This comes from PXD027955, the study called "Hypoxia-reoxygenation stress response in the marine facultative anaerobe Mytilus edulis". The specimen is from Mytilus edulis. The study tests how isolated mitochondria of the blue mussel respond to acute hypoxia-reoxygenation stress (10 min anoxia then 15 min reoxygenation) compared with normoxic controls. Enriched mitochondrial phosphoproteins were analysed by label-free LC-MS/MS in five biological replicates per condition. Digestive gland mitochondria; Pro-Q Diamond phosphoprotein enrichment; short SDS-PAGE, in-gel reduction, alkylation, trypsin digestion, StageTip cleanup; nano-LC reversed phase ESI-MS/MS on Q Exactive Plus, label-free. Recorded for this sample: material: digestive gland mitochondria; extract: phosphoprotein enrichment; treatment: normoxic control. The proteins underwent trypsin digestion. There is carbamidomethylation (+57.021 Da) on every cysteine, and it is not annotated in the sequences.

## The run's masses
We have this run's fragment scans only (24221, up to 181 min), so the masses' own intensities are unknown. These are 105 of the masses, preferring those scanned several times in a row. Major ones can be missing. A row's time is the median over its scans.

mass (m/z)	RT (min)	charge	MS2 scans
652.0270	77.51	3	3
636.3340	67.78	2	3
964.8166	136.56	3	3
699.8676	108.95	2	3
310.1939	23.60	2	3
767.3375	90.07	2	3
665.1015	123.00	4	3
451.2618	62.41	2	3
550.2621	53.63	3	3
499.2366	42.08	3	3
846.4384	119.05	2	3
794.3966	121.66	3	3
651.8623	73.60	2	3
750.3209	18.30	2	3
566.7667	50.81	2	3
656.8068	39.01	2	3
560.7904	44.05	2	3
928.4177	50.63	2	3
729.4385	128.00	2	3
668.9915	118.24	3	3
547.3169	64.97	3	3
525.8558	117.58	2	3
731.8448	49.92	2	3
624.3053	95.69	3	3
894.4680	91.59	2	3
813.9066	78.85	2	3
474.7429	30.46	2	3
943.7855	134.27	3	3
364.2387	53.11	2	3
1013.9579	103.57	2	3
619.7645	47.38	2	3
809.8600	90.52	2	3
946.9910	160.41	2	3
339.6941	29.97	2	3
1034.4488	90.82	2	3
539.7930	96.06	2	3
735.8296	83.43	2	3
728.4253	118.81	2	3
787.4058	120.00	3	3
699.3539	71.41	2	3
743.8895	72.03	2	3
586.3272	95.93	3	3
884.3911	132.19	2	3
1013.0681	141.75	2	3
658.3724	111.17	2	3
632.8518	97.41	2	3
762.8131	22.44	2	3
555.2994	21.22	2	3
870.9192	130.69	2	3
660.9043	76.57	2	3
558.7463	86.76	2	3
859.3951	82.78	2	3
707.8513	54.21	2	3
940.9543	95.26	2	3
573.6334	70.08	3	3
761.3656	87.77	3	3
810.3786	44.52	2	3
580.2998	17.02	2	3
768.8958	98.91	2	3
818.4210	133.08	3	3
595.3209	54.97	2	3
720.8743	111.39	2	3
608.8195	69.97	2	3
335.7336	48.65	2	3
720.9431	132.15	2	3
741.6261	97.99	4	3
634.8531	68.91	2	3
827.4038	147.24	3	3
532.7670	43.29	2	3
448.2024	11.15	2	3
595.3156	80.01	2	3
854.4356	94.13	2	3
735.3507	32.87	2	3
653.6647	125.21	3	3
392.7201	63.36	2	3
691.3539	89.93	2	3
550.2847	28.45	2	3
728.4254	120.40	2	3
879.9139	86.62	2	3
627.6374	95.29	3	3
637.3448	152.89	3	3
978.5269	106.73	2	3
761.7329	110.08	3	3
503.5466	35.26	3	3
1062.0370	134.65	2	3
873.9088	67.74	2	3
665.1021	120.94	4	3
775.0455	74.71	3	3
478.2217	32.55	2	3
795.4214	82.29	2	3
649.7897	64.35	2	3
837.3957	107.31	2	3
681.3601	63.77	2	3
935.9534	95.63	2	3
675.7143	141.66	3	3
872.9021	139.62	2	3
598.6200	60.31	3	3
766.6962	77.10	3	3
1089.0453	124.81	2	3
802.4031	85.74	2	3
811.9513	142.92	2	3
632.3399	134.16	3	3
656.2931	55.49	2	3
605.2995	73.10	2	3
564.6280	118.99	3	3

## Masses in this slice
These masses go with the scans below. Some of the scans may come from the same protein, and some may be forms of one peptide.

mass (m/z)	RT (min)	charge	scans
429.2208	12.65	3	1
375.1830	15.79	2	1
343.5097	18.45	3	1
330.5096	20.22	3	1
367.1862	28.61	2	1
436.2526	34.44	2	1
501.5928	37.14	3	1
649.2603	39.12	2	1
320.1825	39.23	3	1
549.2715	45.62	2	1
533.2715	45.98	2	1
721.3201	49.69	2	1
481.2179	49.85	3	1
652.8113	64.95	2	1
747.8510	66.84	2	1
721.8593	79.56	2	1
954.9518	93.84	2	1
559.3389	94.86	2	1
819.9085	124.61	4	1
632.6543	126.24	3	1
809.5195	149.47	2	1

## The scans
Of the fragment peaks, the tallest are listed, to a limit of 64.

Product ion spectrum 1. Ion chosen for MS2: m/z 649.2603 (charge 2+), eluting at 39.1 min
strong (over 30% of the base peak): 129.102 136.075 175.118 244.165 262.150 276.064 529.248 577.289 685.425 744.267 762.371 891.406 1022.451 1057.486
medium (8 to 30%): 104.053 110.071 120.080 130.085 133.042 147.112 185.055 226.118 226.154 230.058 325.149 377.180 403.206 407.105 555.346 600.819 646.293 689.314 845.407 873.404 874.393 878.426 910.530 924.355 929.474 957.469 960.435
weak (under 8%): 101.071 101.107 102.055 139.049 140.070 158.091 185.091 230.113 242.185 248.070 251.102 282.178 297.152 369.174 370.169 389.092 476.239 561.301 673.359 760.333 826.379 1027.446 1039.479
Ranked matches:
1) CDMENATVDSR - 99%
Peak labels: 102.06 [immonium E], 104.05 [immonium M], 133.04 [a(1)], 158.09 [y(1)-NH3], 175.12 [y(1)], 248.07 [a(2)], 262.15 [y(2)], 276.06 [b(2)], 377.18 [y(3)], 389.09 [b(3)-H2O], 407.11 [b(3)], 476.24 [y(4)], 577.29 [y(5)], 762.37 [y(7)], 873.40 [y(8)-H2O], 874.39 [y(8)-NH3], 891.41 [y(8)], 1022.45 [y(9)]

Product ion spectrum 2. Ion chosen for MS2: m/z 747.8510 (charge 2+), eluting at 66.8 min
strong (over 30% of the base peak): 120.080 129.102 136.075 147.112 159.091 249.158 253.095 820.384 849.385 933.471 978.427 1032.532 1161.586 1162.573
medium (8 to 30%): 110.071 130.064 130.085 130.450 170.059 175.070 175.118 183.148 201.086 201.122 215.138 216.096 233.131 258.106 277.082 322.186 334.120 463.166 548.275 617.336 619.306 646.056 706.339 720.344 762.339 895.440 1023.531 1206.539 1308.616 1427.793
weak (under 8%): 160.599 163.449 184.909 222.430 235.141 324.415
Ranked matches:
1) WM[Oxidation]EVINSATNSAR - 99%
Peak labels: 159.09 [immonium W], 175.12 [y(1)], 334.12 [b(2)], 463.17 [b(3)], 548.28 [y(5)], 619.31 [y(6)], 706.34 [y(7)], 820.38 [y(8)], 933.47 [y(9)], 1032.53 [y(10)], 1161.59 [y(11)], 1308.62 [y(12)]

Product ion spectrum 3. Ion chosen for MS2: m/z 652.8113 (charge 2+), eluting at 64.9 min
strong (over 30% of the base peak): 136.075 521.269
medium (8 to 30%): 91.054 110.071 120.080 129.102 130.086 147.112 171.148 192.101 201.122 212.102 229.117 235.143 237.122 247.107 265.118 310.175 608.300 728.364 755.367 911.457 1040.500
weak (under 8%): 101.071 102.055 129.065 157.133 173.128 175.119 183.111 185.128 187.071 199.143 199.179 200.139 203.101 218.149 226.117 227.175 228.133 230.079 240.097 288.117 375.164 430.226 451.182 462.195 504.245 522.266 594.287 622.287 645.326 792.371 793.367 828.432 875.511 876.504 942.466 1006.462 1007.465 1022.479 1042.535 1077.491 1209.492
Ranked matches:
1) YTEGVFSPNYK - 99%
Peak labels: 102.06 [immonium E], 120.08 [immonium F], 129.10 [y(1)-H2O], 130.09 [y(1)-NH3], 136.08 [immonium Y], 147.11 [y(1)], 187.07 [internal EG], 212.10 [internal PN], 237.12 [a(2)], 247.11 [b(2)-H2O], 265.12 [b(2)], 288.12 [internal TEG], 310.18 [y(2)], 375.16 [internal PNY], 451.18 [b(4)], 462.20 [internal SPNY], 504.25 [y(4)-NH3], 521.27 [y(4)], 608.30 [y(5)], 755.37 [y(6)], 911.46 [y(8)], 1040.50 [y(9)]

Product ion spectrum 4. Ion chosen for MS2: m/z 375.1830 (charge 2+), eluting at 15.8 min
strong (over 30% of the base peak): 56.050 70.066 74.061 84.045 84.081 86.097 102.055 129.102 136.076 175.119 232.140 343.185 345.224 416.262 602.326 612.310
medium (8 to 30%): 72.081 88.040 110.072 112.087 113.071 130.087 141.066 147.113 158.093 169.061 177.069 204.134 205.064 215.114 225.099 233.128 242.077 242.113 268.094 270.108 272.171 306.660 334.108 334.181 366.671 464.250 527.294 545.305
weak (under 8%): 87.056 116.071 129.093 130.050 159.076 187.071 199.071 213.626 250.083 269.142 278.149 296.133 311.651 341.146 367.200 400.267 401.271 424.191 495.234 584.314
Ranked matches:
1) M[Oxidation]GQ[Deamidated]ALGR - 99%
Peak labels: 86.10 [immonium L/I], 112.09 [immonium R-NH3], 141.07 [b(2)-CH4SO], 158.09 [y(1)-NH3], 175.12 [y(1)], 177.07 [a(2)], 205.06 [b(2)], 215.11 [y(2)-NH3], 232.14 [y(2)], 270.11 [b(3)-CH4SO], 334.11 [b(3)], 341.15 [b(4)-CH4SO], 343.19 [prec-CH4SO 2+], 345.22 [y(3)], 366.67 [prec-NH3 2+], 416.26 [y(4)], 545.31 [y(5)], 602.33 [y(6)]

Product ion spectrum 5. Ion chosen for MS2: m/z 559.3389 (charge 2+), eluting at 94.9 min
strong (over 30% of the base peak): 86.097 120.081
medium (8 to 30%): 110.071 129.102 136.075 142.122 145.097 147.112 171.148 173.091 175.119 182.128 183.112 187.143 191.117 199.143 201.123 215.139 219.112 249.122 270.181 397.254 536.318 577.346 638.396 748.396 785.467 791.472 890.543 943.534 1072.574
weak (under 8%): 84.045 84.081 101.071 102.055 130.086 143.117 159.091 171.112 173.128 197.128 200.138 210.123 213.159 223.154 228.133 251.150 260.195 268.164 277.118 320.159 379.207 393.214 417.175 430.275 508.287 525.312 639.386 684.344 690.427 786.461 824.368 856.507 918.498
Ranked matches:
1) QVVTLFAIAR - 99%
Peak labels: 84.05 [immonium Q-NH3], 86.10 [immonium L/I], 101.07 [a(1)], 120.08 [immonium F], 175.12 [y(1)], 200.14 [a(2)], 210.12 [b(2)-H2O], 228.13 [b(2)], 430.28 [y(4)], 577.35 [y(5)], 690.43 [y(6)], 791.47 [y(7)], 890.54 [y(8)]
Likely also present: VVAVPDLTFR [z=2] - 199.14 [b(2)], 270.18 [b(3)], 536.32 [y(4)], 748.40 [y(6)], 918.50 [y(8)]

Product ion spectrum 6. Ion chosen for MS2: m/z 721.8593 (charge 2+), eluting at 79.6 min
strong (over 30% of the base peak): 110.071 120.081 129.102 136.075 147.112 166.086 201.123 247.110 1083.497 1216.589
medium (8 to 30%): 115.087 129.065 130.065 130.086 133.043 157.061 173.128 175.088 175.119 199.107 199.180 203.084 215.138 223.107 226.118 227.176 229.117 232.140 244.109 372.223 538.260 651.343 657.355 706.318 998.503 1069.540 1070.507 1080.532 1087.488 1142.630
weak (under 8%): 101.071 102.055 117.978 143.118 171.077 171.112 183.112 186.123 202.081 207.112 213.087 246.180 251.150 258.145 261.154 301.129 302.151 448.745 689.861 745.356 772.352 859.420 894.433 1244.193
Ranked matches:
1) MAVANSFAIYGGNK - 75%
Peak labels: 120.08 [immonium F], 129.10 [y(1)-H2O], 130.09 [y(1)-NH3], 136.08 [immonium Y], 147.11 [y(1)], 175.09 [a(2)], 203.08 [b(2)], 261.15 [y(2)], 302.15 [b(3)], 538.26 [y(5)], 651.34 [y(6)], 1070.51 [y(10)]

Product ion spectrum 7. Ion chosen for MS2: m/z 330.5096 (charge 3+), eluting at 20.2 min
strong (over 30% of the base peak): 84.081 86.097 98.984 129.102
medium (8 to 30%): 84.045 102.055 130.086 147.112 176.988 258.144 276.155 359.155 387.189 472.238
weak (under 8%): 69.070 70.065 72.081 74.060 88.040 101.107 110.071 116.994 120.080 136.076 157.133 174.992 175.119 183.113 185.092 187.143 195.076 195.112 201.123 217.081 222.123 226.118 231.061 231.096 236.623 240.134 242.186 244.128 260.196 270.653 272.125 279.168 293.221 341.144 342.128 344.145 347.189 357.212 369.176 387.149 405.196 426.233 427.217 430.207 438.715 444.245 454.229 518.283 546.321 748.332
Ranked matches:
1) LKDDLEEK - 98%
Peak labels: 74.06 [y(1) 2+], 84.05 [immonium E-H2O], 84.08 [immonium K-NH3], 86.10 [immonium L/I], 88.04 [immonium D], 101.11 [immonium K], 102.06 [immonium E], 129.10 [y(1)-H2O], 130.09 [y(1)-NH3], 147.11 [y(1)], 231.06 [internal DD], 236.62 [b(4) 2+], 242.19 [b(2)], 244.13 [internal KD], 258.14 [y(2)-H2O], 276.16 [y(2)], 344.15 [internal DDL], 357.21 [b(3)], 359.16 [internal KDD], 387.19 [y(3)-H2O], 405.20 [y(3)], 430.21 [y(7)-NH3 2+], 438.72 [y(7) 2+], 444.25 [a(4)], 454.23 [b(4)-H2O], 472.24 [b(4)], 518.28 [y(4)], 748.33 [y(6)]

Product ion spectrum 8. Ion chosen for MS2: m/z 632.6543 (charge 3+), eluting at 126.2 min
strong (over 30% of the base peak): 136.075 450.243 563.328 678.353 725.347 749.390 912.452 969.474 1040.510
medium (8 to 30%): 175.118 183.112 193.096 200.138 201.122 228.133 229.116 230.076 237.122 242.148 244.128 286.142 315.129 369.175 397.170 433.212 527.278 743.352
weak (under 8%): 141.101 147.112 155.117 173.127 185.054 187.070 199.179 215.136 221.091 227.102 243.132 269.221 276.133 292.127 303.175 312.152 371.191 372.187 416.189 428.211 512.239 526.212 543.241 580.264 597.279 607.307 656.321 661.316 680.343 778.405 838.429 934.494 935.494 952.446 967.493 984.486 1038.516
Ranked matches:
1) IQEGVESLAGYADIFQR - 99%
Peak labels: 136.08 [immonium Y], 173.13 [internal SL-CO], 175.12 [y(1)], 183.11 [internal SL-H2O], 187.07 [internal EG], 193.10 [internal GY-CO], 201.12 [internal SL], 221.09 [internal GY], 229.12 [internal VE], 242.15 [b(2)], 276.13 [internal FQ], 292.13 [internal AGY], 303.18 [y(2)], 315.13 [internal QEG], 371.19 [b(3)], 428.21 [b(4)], 433.21 [y(3)-NH3], 450.24 [y(3)], 527.28 [b(5)], 563.33 [y(4)], 656.32 [b(6)], 678.35 [y(5)], 725.35 [b(7)-H2O], 743.35 [b(7)], 749.39 [y(6)], 838.43 [b(8)-H2O], 912.45 [y(7)], 952.45 [y(8)-NH3], 969.47 [y(8)], 984.49 [b(10)], 1040.51 [y(9)]

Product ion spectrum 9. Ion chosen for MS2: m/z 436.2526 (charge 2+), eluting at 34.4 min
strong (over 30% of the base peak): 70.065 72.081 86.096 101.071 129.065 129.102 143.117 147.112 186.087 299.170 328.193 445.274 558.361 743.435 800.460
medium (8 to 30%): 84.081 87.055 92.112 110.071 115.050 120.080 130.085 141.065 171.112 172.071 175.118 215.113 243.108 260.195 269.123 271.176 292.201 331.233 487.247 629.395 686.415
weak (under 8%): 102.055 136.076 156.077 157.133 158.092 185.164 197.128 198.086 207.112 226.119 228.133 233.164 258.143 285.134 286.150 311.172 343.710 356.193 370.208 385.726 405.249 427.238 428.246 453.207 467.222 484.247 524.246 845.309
Ranked matches:
1) AGGGALNALK - 99%
Peak labels: 84.08 [immonium K-NH3], 86.10 [immonium L/I], 87.06 [immonium N], 101.07 [a(2)], 115.05 [internal GG], 129.07 [b(2)], 129.10 [y(1)-H2O], 130.09 [y(1)-NH3], 147.11 [y(1)], 158.09 [a(3)], 172.07 [internal GGG], 186.09 [b(3)], 215.11 [a(4)], 228.13 [internal LN], 243.11 [b(4)], 260.20 [y(2)], 299.17 [internal ALN], 331.23 [y(3)], 343.71 [y(7) 2+], 356.19 [internal GALN], 370.21 [internal ALNA], 428.25 [y(4)-NH3], 445.27 [y(4)], 524.25 [b(7)-NH3], 558.36 [y(5)], 629.40 [y(6)], 686.42 [y(7)], 743.44 [y(8)], 800.46 [y(9)]

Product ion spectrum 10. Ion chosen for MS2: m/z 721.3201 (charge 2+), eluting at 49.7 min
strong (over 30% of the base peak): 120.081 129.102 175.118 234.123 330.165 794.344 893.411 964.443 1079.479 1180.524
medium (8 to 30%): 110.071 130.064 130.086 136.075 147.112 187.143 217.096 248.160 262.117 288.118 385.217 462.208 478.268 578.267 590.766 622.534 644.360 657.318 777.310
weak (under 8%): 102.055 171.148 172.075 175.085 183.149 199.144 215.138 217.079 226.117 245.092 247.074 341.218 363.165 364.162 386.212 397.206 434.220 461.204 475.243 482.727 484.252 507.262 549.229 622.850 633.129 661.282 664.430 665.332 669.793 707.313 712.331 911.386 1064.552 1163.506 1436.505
Ranked matches:
1) NFTDAVSECKDR - 99%
Peak labels: 102.06 [immonium E], 120.08 [immonium F], 175.12 [y(1)], 217.08 [internal TD], 234.12 [a(2)], 245.09 [b(2)-NH3], 262.12 [b(2)], 288.12 [internal TDA], 363.17 [b(3)], 482.73 [y(8) 2+], 549.23 [b(5)], 578.27 [y(4)], 590.77 [y(10) 2+], 707.31 [y(5)], 777.31 [y(6)-NH3], 794.34 [y(6)], 893.41 [y(7)], 964.44 [y(8)], 1079.48 [y(9)], 1163.51 [y(10)-NH3], 1180.52 [y(10)]

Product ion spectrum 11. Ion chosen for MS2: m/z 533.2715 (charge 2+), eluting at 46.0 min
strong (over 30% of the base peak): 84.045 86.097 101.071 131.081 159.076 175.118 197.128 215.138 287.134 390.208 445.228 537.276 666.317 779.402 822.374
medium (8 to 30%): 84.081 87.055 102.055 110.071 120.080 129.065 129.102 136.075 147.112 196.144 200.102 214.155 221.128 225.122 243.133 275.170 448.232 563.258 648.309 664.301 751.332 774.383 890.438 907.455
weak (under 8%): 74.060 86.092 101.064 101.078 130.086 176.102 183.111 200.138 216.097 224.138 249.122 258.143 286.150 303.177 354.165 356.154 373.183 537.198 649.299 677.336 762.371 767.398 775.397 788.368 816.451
Ranked matches:
1) SAQLEFSQR - 99%
Peak labels: 84.05 [immonium E-H2O], 86.10 [immonium L/I], 101.07 [immonium Q], 102.06 [immonium E], 120.08 [immonium F], 131.08 [a(2)], 159.08 [b(2)], 175.12 [y(1)], 200.10 [internal AQ], 215.14 [internal LE-CO], 216.10 [internal SQ], 225.12 [internal LE-H2O], 243.13 [internal LE], 286.15 [y(2)-NH3], 287.13 [b(3)], 303.18 [y(2)], 373.18 [y(3)-NH3], 390.21 [y(3)], 445.23 [y(7)-H2O 2+], 537.28 [y(4)], 648.31 [y(5)-H2O], 666.32 [y(5)], 762.37 [y(6)-NH3], 779.40 [y(6)], 890.44 [y(7)-NH3], 907.46 [y(7)]

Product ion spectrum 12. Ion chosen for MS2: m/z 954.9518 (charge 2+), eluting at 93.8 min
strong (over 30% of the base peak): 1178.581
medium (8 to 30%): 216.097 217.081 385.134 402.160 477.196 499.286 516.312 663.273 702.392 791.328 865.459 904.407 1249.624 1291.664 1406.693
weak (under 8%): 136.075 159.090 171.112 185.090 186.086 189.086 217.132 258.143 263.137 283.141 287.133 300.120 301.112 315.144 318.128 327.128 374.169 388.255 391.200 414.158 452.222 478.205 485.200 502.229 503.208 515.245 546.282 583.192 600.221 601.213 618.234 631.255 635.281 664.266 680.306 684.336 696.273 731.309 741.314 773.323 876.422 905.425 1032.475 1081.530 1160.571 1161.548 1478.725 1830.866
Ranked matches:
1) SETNADLPSEYWQIQK - 99%
Peak labels: 136.08 [immonium Y], 159.09 [immonium W], 185.09 [internal PS], 186.09 [internal NA], 189.09 [a(2)], 216.10 [internal TN], 217.08 [b(2)], 258.14 [y(2)-NH3], 287.13 [internal TNA], 300.12 [b(3)-H2O], 301.11 [internal NAD], 315.14 [internal WQ], 318.13 [b(3)], 388.26 [y(3)], 402.16 [internal TNAD], 414.16 [b(4)-H2O], 477.20 [internal PSEY], 478.21 [internal YWQ], 485.20 [b(5)-H2O], 499.29 [y(4)-NH3], 503.21 [b(5)], 516.31 [y(4)], 600.22 [b(6)-H2O], 601.21 [b(6)-NH3], 618.23 [b(6)], 663.27 [internal PSEYW], 702.39 [y(5)], 791.33 [internal PSEYWQ], 865.46 [y(6)], 1081.53 [y(8)], 1160.57 [y(9)-H2O], 1161.55 [y(9)-NH3], 1178.58 [y(9)], 1291.66 [y(10)], 1406.69 [y(11)]

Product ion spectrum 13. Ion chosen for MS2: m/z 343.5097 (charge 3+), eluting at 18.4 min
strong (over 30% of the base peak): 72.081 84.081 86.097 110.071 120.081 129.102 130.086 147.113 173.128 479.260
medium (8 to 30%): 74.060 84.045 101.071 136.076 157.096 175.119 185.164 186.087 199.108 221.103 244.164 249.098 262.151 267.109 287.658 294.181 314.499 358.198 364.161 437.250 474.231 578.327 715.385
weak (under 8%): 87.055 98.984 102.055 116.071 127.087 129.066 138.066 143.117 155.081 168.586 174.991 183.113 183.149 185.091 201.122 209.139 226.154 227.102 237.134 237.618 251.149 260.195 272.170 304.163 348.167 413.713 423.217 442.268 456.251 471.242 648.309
Ranked matches:
1) SPEHVGQFK - 99%
Peak labels: 72.08 [immonium V], 74.06 [y(1) 2+], 84.05 [immonium E-H2O], 84.08 [immonium K-NH3], 101.07 [immonium Q], 102.06 [immonium E], 110.07 [immonium H], 120.08 [immonium F], 129.10 [y(1)-H2O], 130.09 [y(1)-NH3], 147.11 [y(1)], 157.10 [a(2)], 185.09 [b(2)], 294.18 [y(2)], 314.50 [y(8) 3+], 358.20 [y(6) 2+], 364.16 [internal PEH], 413.71 [y(7)-H2O 2+], 471.24 [y(8) 2+], 479.26 [y(4)], 578.33 [y(5)], 648.31 [internal PEHVGQ], 715.39 [y(6)]

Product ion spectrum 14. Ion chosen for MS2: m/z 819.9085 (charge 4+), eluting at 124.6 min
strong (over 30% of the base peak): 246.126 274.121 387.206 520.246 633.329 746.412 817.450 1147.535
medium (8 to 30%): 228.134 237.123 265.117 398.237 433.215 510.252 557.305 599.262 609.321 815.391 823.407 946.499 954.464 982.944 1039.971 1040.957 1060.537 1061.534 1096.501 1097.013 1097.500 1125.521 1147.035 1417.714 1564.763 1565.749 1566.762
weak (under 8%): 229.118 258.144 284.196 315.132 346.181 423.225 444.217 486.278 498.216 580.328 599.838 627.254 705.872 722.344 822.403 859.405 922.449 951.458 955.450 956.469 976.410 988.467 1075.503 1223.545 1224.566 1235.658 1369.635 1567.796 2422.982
Ranked matches:
1) CILVAASSQEEKDKWIEDLNEAIISSGNR via the M+1 peak - 65%
2) CILVAASSQ[Deamidated]EEKDKWIEDLNEAIISSGNR - 10%
3) CILVAASSQEEKDKWIEDLN[Deamidated]EAIISSGNR - 10%
Peak labels for the first candidate: 228.13 [internal LN], 229.12 [internal DL], 246.13 [a(2)], 258.14 [internal EK], 274.12 [b(2)], 284.20 [internal LVA], 315.13 [internal NEA], 346.18 [y(3)], 387.21 [b(3)], 433.22 [y(4)], 486.28 [b(4)], 520.25 [y(5)], 557.31 [b(5)], 633.33 [y(6)], 746.41 [y(7)], 817.45 [y(8)], 946.50 [y(9)], 1060.54 [y(10)], 1061.53 [y(10) isotope]

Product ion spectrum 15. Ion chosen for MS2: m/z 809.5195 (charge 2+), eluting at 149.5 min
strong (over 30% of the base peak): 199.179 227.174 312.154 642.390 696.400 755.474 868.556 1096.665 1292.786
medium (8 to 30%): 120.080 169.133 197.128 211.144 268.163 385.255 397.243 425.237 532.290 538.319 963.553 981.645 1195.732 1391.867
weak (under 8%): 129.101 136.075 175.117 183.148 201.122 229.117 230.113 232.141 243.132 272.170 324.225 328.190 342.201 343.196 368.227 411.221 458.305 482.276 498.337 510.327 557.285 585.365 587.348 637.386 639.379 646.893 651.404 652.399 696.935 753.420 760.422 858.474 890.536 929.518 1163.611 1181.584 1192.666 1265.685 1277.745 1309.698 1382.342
Ranked matches:
1) LIVPVDIIIGSIPLR - 99%
Peak labels: 169.13 [internal VP-CO], 175.12 [y(1)], 183.15 [internal IP-CO], 197.13 [internal VP], 199.18 [a(2)], 201.12 [internal SI], 211.14 [internal IP], 227.17 [b(2)], 229.12 [internal DI], 312.15 [internal PVD], 324.23 [internal IPL], 342.20 [internal DII], 368.23 [y(3)-NH3], 385.26 [y(3)], 411.22 [internal VPVD], 425.24 [internal PVDI], 498.34 [y(4)], 538.32 [internal PVDII], 585.37 [y(5)], 637.39 [b(6)], 642.39 [y(6)], 646.89 [y(12) 2+], 651.40 [internal PVDIII], 755.47 [y(7)], 868.56 [y(8)], 981.65 [y(9)], 1096.67 [y(10)], 1195.73 [y(11)], 1292.79 [y(12)]

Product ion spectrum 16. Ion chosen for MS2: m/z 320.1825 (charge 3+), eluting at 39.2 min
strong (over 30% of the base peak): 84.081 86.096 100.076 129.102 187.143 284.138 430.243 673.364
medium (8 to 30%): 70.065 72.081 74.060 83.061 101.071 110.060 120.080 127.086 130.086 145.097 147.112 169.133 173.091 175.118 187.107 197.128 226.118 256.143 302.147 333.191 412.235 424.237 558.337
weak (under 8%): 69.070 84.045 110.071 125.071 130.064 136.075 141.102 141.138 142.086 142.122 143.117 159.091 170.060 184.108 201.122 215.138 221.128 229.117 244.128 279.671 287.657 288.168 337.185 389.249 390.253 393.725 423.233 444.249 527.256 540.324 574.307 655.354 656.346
Ranked matches:
1) ATIDKPWK - 99%
Peak labels: 70.07 [immonium P], 74.06 [y(1) 2+], 84.08 [immonium K-NH3], 86.10 [immonium L/I], 129.10 [y(1)-H2O], 130.09 [y(1)-NH3], 145.10 [a(2)], 147.11 [y(1)], 159.09 [immonium W], 173.09 [b(2)], 187.14 [internal TI-CO], 197.13 [internal TI-H2O], 201.12 [internal ID-CO], 215.14 [internal TI], 229.12 [internal ID], 244.13 [internal DK], 256.14 [b(5)-H2O 2+], 279.67 [y(4) 2+], 284.14 [internal PW], 333.19 [y(2)], 337.19 [y(5) 2+], 393.73 [y(6) 2+], 412.24 [y(3)-H2O], 430.24 [y(3)], 444.25 [y(7) 2+], 527.26 [internal DKPW], 540.32 [y(4)-H2O], 558.34 [y(4)], 655.35 [y(5)-H2O], 673.36 [y(5)]

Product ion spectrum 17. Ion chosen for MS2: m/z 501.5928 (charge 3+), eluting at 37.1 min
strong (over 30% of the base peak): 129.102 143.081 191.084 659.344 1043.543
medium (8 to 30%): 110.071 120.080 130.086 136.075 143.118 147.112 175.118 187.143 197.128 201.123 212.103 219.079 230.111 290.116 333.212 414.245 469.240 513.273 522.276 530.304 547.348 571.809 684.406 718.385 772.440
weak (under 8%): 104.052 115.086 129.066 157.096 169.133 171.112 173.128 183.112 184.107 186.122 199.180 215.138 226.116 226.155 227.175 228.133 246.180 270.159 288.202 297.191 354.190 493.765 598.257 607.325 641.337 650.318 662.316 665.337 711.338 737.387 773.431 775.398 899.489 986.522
Ranked matches:
1) SMAAVGSSQHTLSVK - 99%
Peak labels: 104.05 [immonium M], 110.07 [immonium H], 129.10 [y(1)-H2O], 130.09 [y(1)-NH3], 147.11 [y(1)], 191.08 [a(2)], 215.14 [y(4)-NH3 2+], 219.08 [b(2)], 228.13 [internal AVG], 246.18 [y(2)], 290.12 [b(3)], 333.21 [y(3)], 493.77 [y(9) 2+], 513.27 [y(10)-H2O 2+], 522.28 [y(10) 2+], 547.35 [y(5)], 571.81 [y(11) 2+], 607.33 [y(12) 2+], 684.41 [y(6)], 899.49 [y(8)], 986.52 [y(9)], 1043.54 [y(10)]

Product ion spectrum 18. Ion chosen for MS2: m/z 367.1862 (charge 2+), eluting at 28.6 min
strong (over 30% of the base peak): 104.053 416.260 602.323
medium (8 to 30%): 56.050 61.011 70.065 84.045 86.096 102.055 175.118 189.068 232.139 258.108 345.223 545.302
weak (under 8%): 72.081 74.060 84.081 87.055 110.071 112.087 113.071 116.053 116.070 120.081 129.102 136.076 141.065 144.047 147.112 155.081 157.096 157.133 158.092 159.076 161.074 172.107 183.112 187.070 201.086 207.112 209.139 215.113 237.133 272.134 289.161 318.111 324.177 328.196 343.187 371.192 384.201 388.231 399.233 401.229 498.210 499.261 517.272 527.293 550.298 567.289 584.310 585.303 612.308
Against scan 4, this peptide measures about 15.99 Da lighter. The peaks in common include that scan's y(1), y(2), y(3), y(4), y(5) and y(6). Moved by the same mass: scan 4's b(2) to 189.07, b(3) to 318.11.
Ranked matches:
1) MGQ[Deamidated]ALGR - 99%
Peak labels: 86.10 [immonium L/I], 104.05 [immonium M], 112.09 [immonium R-NH3], 158.09 [y(1)-NH3], 159.08 [internal GQ[Deamidated]-CO], 161.07 [a(2)], 175.12 [y(1)], 187.07 [internal GQ[Deamidated]], 189.07 [b(2)], 201.09 [internal Q[Deamidated]A], 215.11 [y(2)-NH3], 232.14 [y(2)], 258.11 [internal GQ[Deamidated]A], 318.11 [b(3)], 328.20 [y(3)-NH3], 345.22 [y(3)], 371.19 [internal GQ[Deamidated]AL], 399.23 [y(4)-NH3], 416.26 [y(4)], 545.30 [y(5)], 602.32 [y(6)]

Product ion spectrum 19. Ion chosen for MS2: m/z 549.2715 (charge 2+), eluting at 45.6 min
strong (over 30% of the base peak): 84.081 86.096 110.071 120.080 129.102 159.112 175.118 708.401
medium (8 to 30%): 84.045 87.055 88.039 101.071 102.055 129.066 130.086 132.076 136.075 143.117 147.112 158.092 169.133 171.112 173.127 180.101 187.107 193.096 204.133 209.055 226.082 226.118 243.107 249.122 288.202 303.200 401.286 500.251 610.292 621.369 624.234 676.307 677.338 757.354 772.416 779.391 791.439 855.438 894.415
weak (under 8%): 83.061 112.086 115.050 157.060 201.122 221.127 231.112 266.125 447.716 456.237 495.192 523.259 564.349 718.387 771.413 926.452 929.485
Ranked matches:
1) NQM[Oxidation]SGYLLR - 99%
Peak labels: 84.05 [immonium Q-NH3], 86.10 [immonium L/I], 87.06 [a(1)], 101.07 [immonium Q], 112.09 [immonium R-NH3], 136.08 [immonium Y], 158.09 [y(1)-NH3], 175.12 [y(1)], 226.08 [b(2)-NH3], 243.11 [b(2)], 288.20 [y(2)], 401.29 [y(3)], 564.35 [y(4)], 621.37 [y(5)], 708.40 [y(6)], 791.44 [y(7)-CH4SO], 855.44 [y(7)]

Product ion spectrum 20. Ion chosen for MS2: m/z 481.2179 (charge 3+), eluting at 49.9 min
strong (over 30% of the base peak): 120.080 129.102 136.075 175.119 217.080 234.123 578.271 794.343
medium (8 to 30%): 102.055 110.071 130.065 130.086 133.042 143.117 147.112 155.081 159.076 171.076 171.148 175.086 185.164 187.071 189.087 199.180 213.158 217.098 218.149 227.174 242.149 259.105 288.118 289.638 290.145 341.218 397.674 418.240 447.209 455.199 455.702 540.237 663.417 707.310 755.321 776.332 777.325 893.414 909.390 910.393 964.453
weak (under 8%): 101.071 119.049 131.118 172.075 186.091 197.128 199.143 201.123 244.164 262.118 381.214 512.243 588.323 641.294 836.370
The same neutral mass as scan 10, in a different charge state and at about the same time. Recurring here: scan 10's b(2), y(1), y(4), y(5), y(6), y(7) and y(8).
Ranked matches:
1) NFTDAVSECKDR - 99%
Peak labels: 102.06 [immonium E], 120.08 [immonium F], 133.04 [immonium C(cam)], 159.08 [internal DA-CO], 175.12 [y(1)], 187.07 [internal DA], 189.09 [internal TD-CO], 217.08 [internal TD], 234.12 [a(2)], 262.12 [b(2)], 288.12 [internal TDA], 289.64 [y(4) 2+], 290.15 [y(2)], 397.67 [y(6) 2+], 418.24 [y(3)], 447.21 [y(7) 2+], 540.24 [y(9) 2+], 578.27 [y(4)], 707.31 [y(5)], 776.33 [y(6)-H2O], 777.33 [y(6)-NH3], 794.34 [y(6)], 893.41 [y(7)], 964.45 [y(8)]

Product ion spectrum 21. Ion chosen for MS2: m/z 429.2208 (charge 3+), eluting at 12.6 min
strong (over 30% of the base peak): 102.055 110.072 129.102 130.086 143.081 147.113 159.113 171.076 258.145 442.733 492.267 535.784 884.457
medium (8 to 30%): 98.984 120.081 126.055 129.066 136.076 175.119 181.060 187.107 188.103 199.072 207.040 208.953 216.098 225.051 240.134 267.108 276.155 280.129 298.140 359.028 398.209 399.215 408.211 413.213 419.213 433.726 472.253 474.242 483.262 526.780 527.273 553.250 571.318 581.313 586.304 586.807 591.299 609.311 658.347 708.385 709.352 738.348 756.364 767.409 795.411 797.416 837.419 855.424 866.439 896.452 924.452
Ranked matches:
1) NTSVSLRDHEK - 99%
Peak labels: 102.06 [immonium E], 110.07 [immonium H], 129.10 [y(1)-H2O], 130.09 [y(1)-NH3], 147.11 [y(1)], 159.11 [internal SV-CO], 187.11 [internal SV], 188.10 [a(2)], 199.07 [b(2)-NH3], 216.10 [b(2)], 258.15 [y(2)-H2O], 267.11 [internal HE], 276.16 [y(2)], 399.22 [y(6) 2+], 413.21 [y(3)], 433.73 [y(7)-H2O 2+], 442.73 [y(7) 2+], 472.25 [internal SLRD], 483.26 [y(8)-H2O 2+], 492.27 [y(8) 2+], 526.78 [y(9)-H2O 2+], 527.27 [y(9)-NH3 2+], 535.78 [y(9) 2+], 586.30 [y(10) 2+], 586.81 [y(10) 2+ isotope], 797.42 [y(6)], 855.42 [b(8)-H2O], 866.44 [y(7)-H2O], 884.46 [y(7)]

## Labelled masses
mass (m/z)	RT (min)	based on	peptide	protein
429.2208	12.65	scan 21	NTSVSLRDHEK	FARP2 (A0A8S3SE99)
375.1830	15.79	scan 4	M[Oxidation]GQ[Deamidated]ALGR	ARMC4 (A0A8S3U380)
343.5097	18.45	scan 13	SPEHVGQFK	Uridylate-specific endoribonuclease (A0A8S3SFS2)
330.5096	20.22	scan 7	LKDDLEEK	Tropomyosin (A0A8S3V3P1)
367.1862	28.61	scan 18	MGQ[Deamidated]ALGR	ARMC4 (A0A8S3U380)
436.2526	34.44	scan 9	AGGGALNALK	Tropomyosin (A0A8S3V3P1)
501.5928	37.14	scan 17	SMAAVGSSQHTLSVK	Propionyl-CoA carboxylase beta chain, mitochondrial (A0A8S3Q9R1)
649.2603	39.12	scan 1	CDMENATVDSR	Ras-related protein Rab (A0A8S3PUJ6)
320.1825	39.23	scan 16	ATIDKPWK	Arrestin C-terminal-like domain-containing protein (A0A8S3UBC4)
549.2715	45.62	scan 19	NQM[Oxidation]SGYLLR	FARP2 (A0A8S3SE99)
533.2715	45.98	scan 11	SAQLEFSQR	Tropomyosin (A0A8S3V3P1)
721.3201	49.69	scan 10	NFTDAVSECKDR	FARP2 (A0A8S3SE99)
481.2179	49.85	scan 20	NFTDAVSECKDR	FARP2 (A0A8S3SE99)
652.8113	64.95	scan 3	YTEGVFSPNYK	Ras-related protein Rab (A0A8S3PUJ6)
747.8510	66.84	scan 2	WM[Oxidation]EVINSATNSAR	FARP2 (A0A8S3SE99)
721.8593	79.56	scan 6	MAVANSFAIYGGNK (uncertain)	FARP2 (A0A8S3SE99), if the peptide is right
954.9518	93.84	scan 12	SETNADLPSEYWQIQK	ARMC4 (A0A8S3U380)
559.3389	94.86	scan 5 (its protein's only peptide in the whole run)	QVVTLFAIAR	Transmembrane protein 135 N-terminal domain-containing protein (A0A8S3TDJ6) (rests on one peptide)
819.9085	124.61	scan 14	CILVAASSQEEKDKWIEDLNEAIISSGNR via the M+1 peak (uncertain)	FARP2 (A0A8S3SE99)
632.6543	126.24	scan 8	IQEGVESLAGYADIFQR	Propionyl-CoA carboxylase beta chain, mitochondrial (A0A8S3Q9R1)
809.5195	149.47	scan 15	LIVPVDIIIGSIPLR	Arrestin C-terminal-like domain-containing protein (A0A8S3UBC4)

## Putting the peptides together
- Scans 1 and 3: 2 peptides of Ras-related protein Rab (MEDL_841, A0A8S3PUJ6). These scans cover residues 31-41 and 131-141 of its 220 residues.
- Scans 2, 10, 14, 19, 20 and 21: 5 peptides of FARP2 (MEDL_32706, A0A8S3SE99). These scans cover residues 258-269, 349-377, 428-438, 442-450 and 529-541 of its 555 residues. Scan 6 may belong here too.
- Scans 4, 12 and 18: 2 peptides of ARMC4 (MEDL_50782, A0A8S3U380). These scans cover residues 1-7 and 435-450 of its 525 residues.
- Scans 7, 9 and 11: 3 peptides of Tropomyosin (MEDL_61074, A0A8S3V3P1). These scans cover residues 5-14 and 27-43 of its 294 residues.
- Scans 8 and 17: 2 peptides of Propionyl-CoA carboxylase beta chain, mitochondrial (MEDL_7162, A0A8S3Q9R1). These scans cover residues 32-46 and 174-190 of its 251 residues.
- Scans 15 and 16: 2 peptides of Arrestin C-terminal-like domain-containing protein (MEDL_52309, A0A8S3UBC4). These scans cover residues 130-137 and 234-248 of its 324 residues.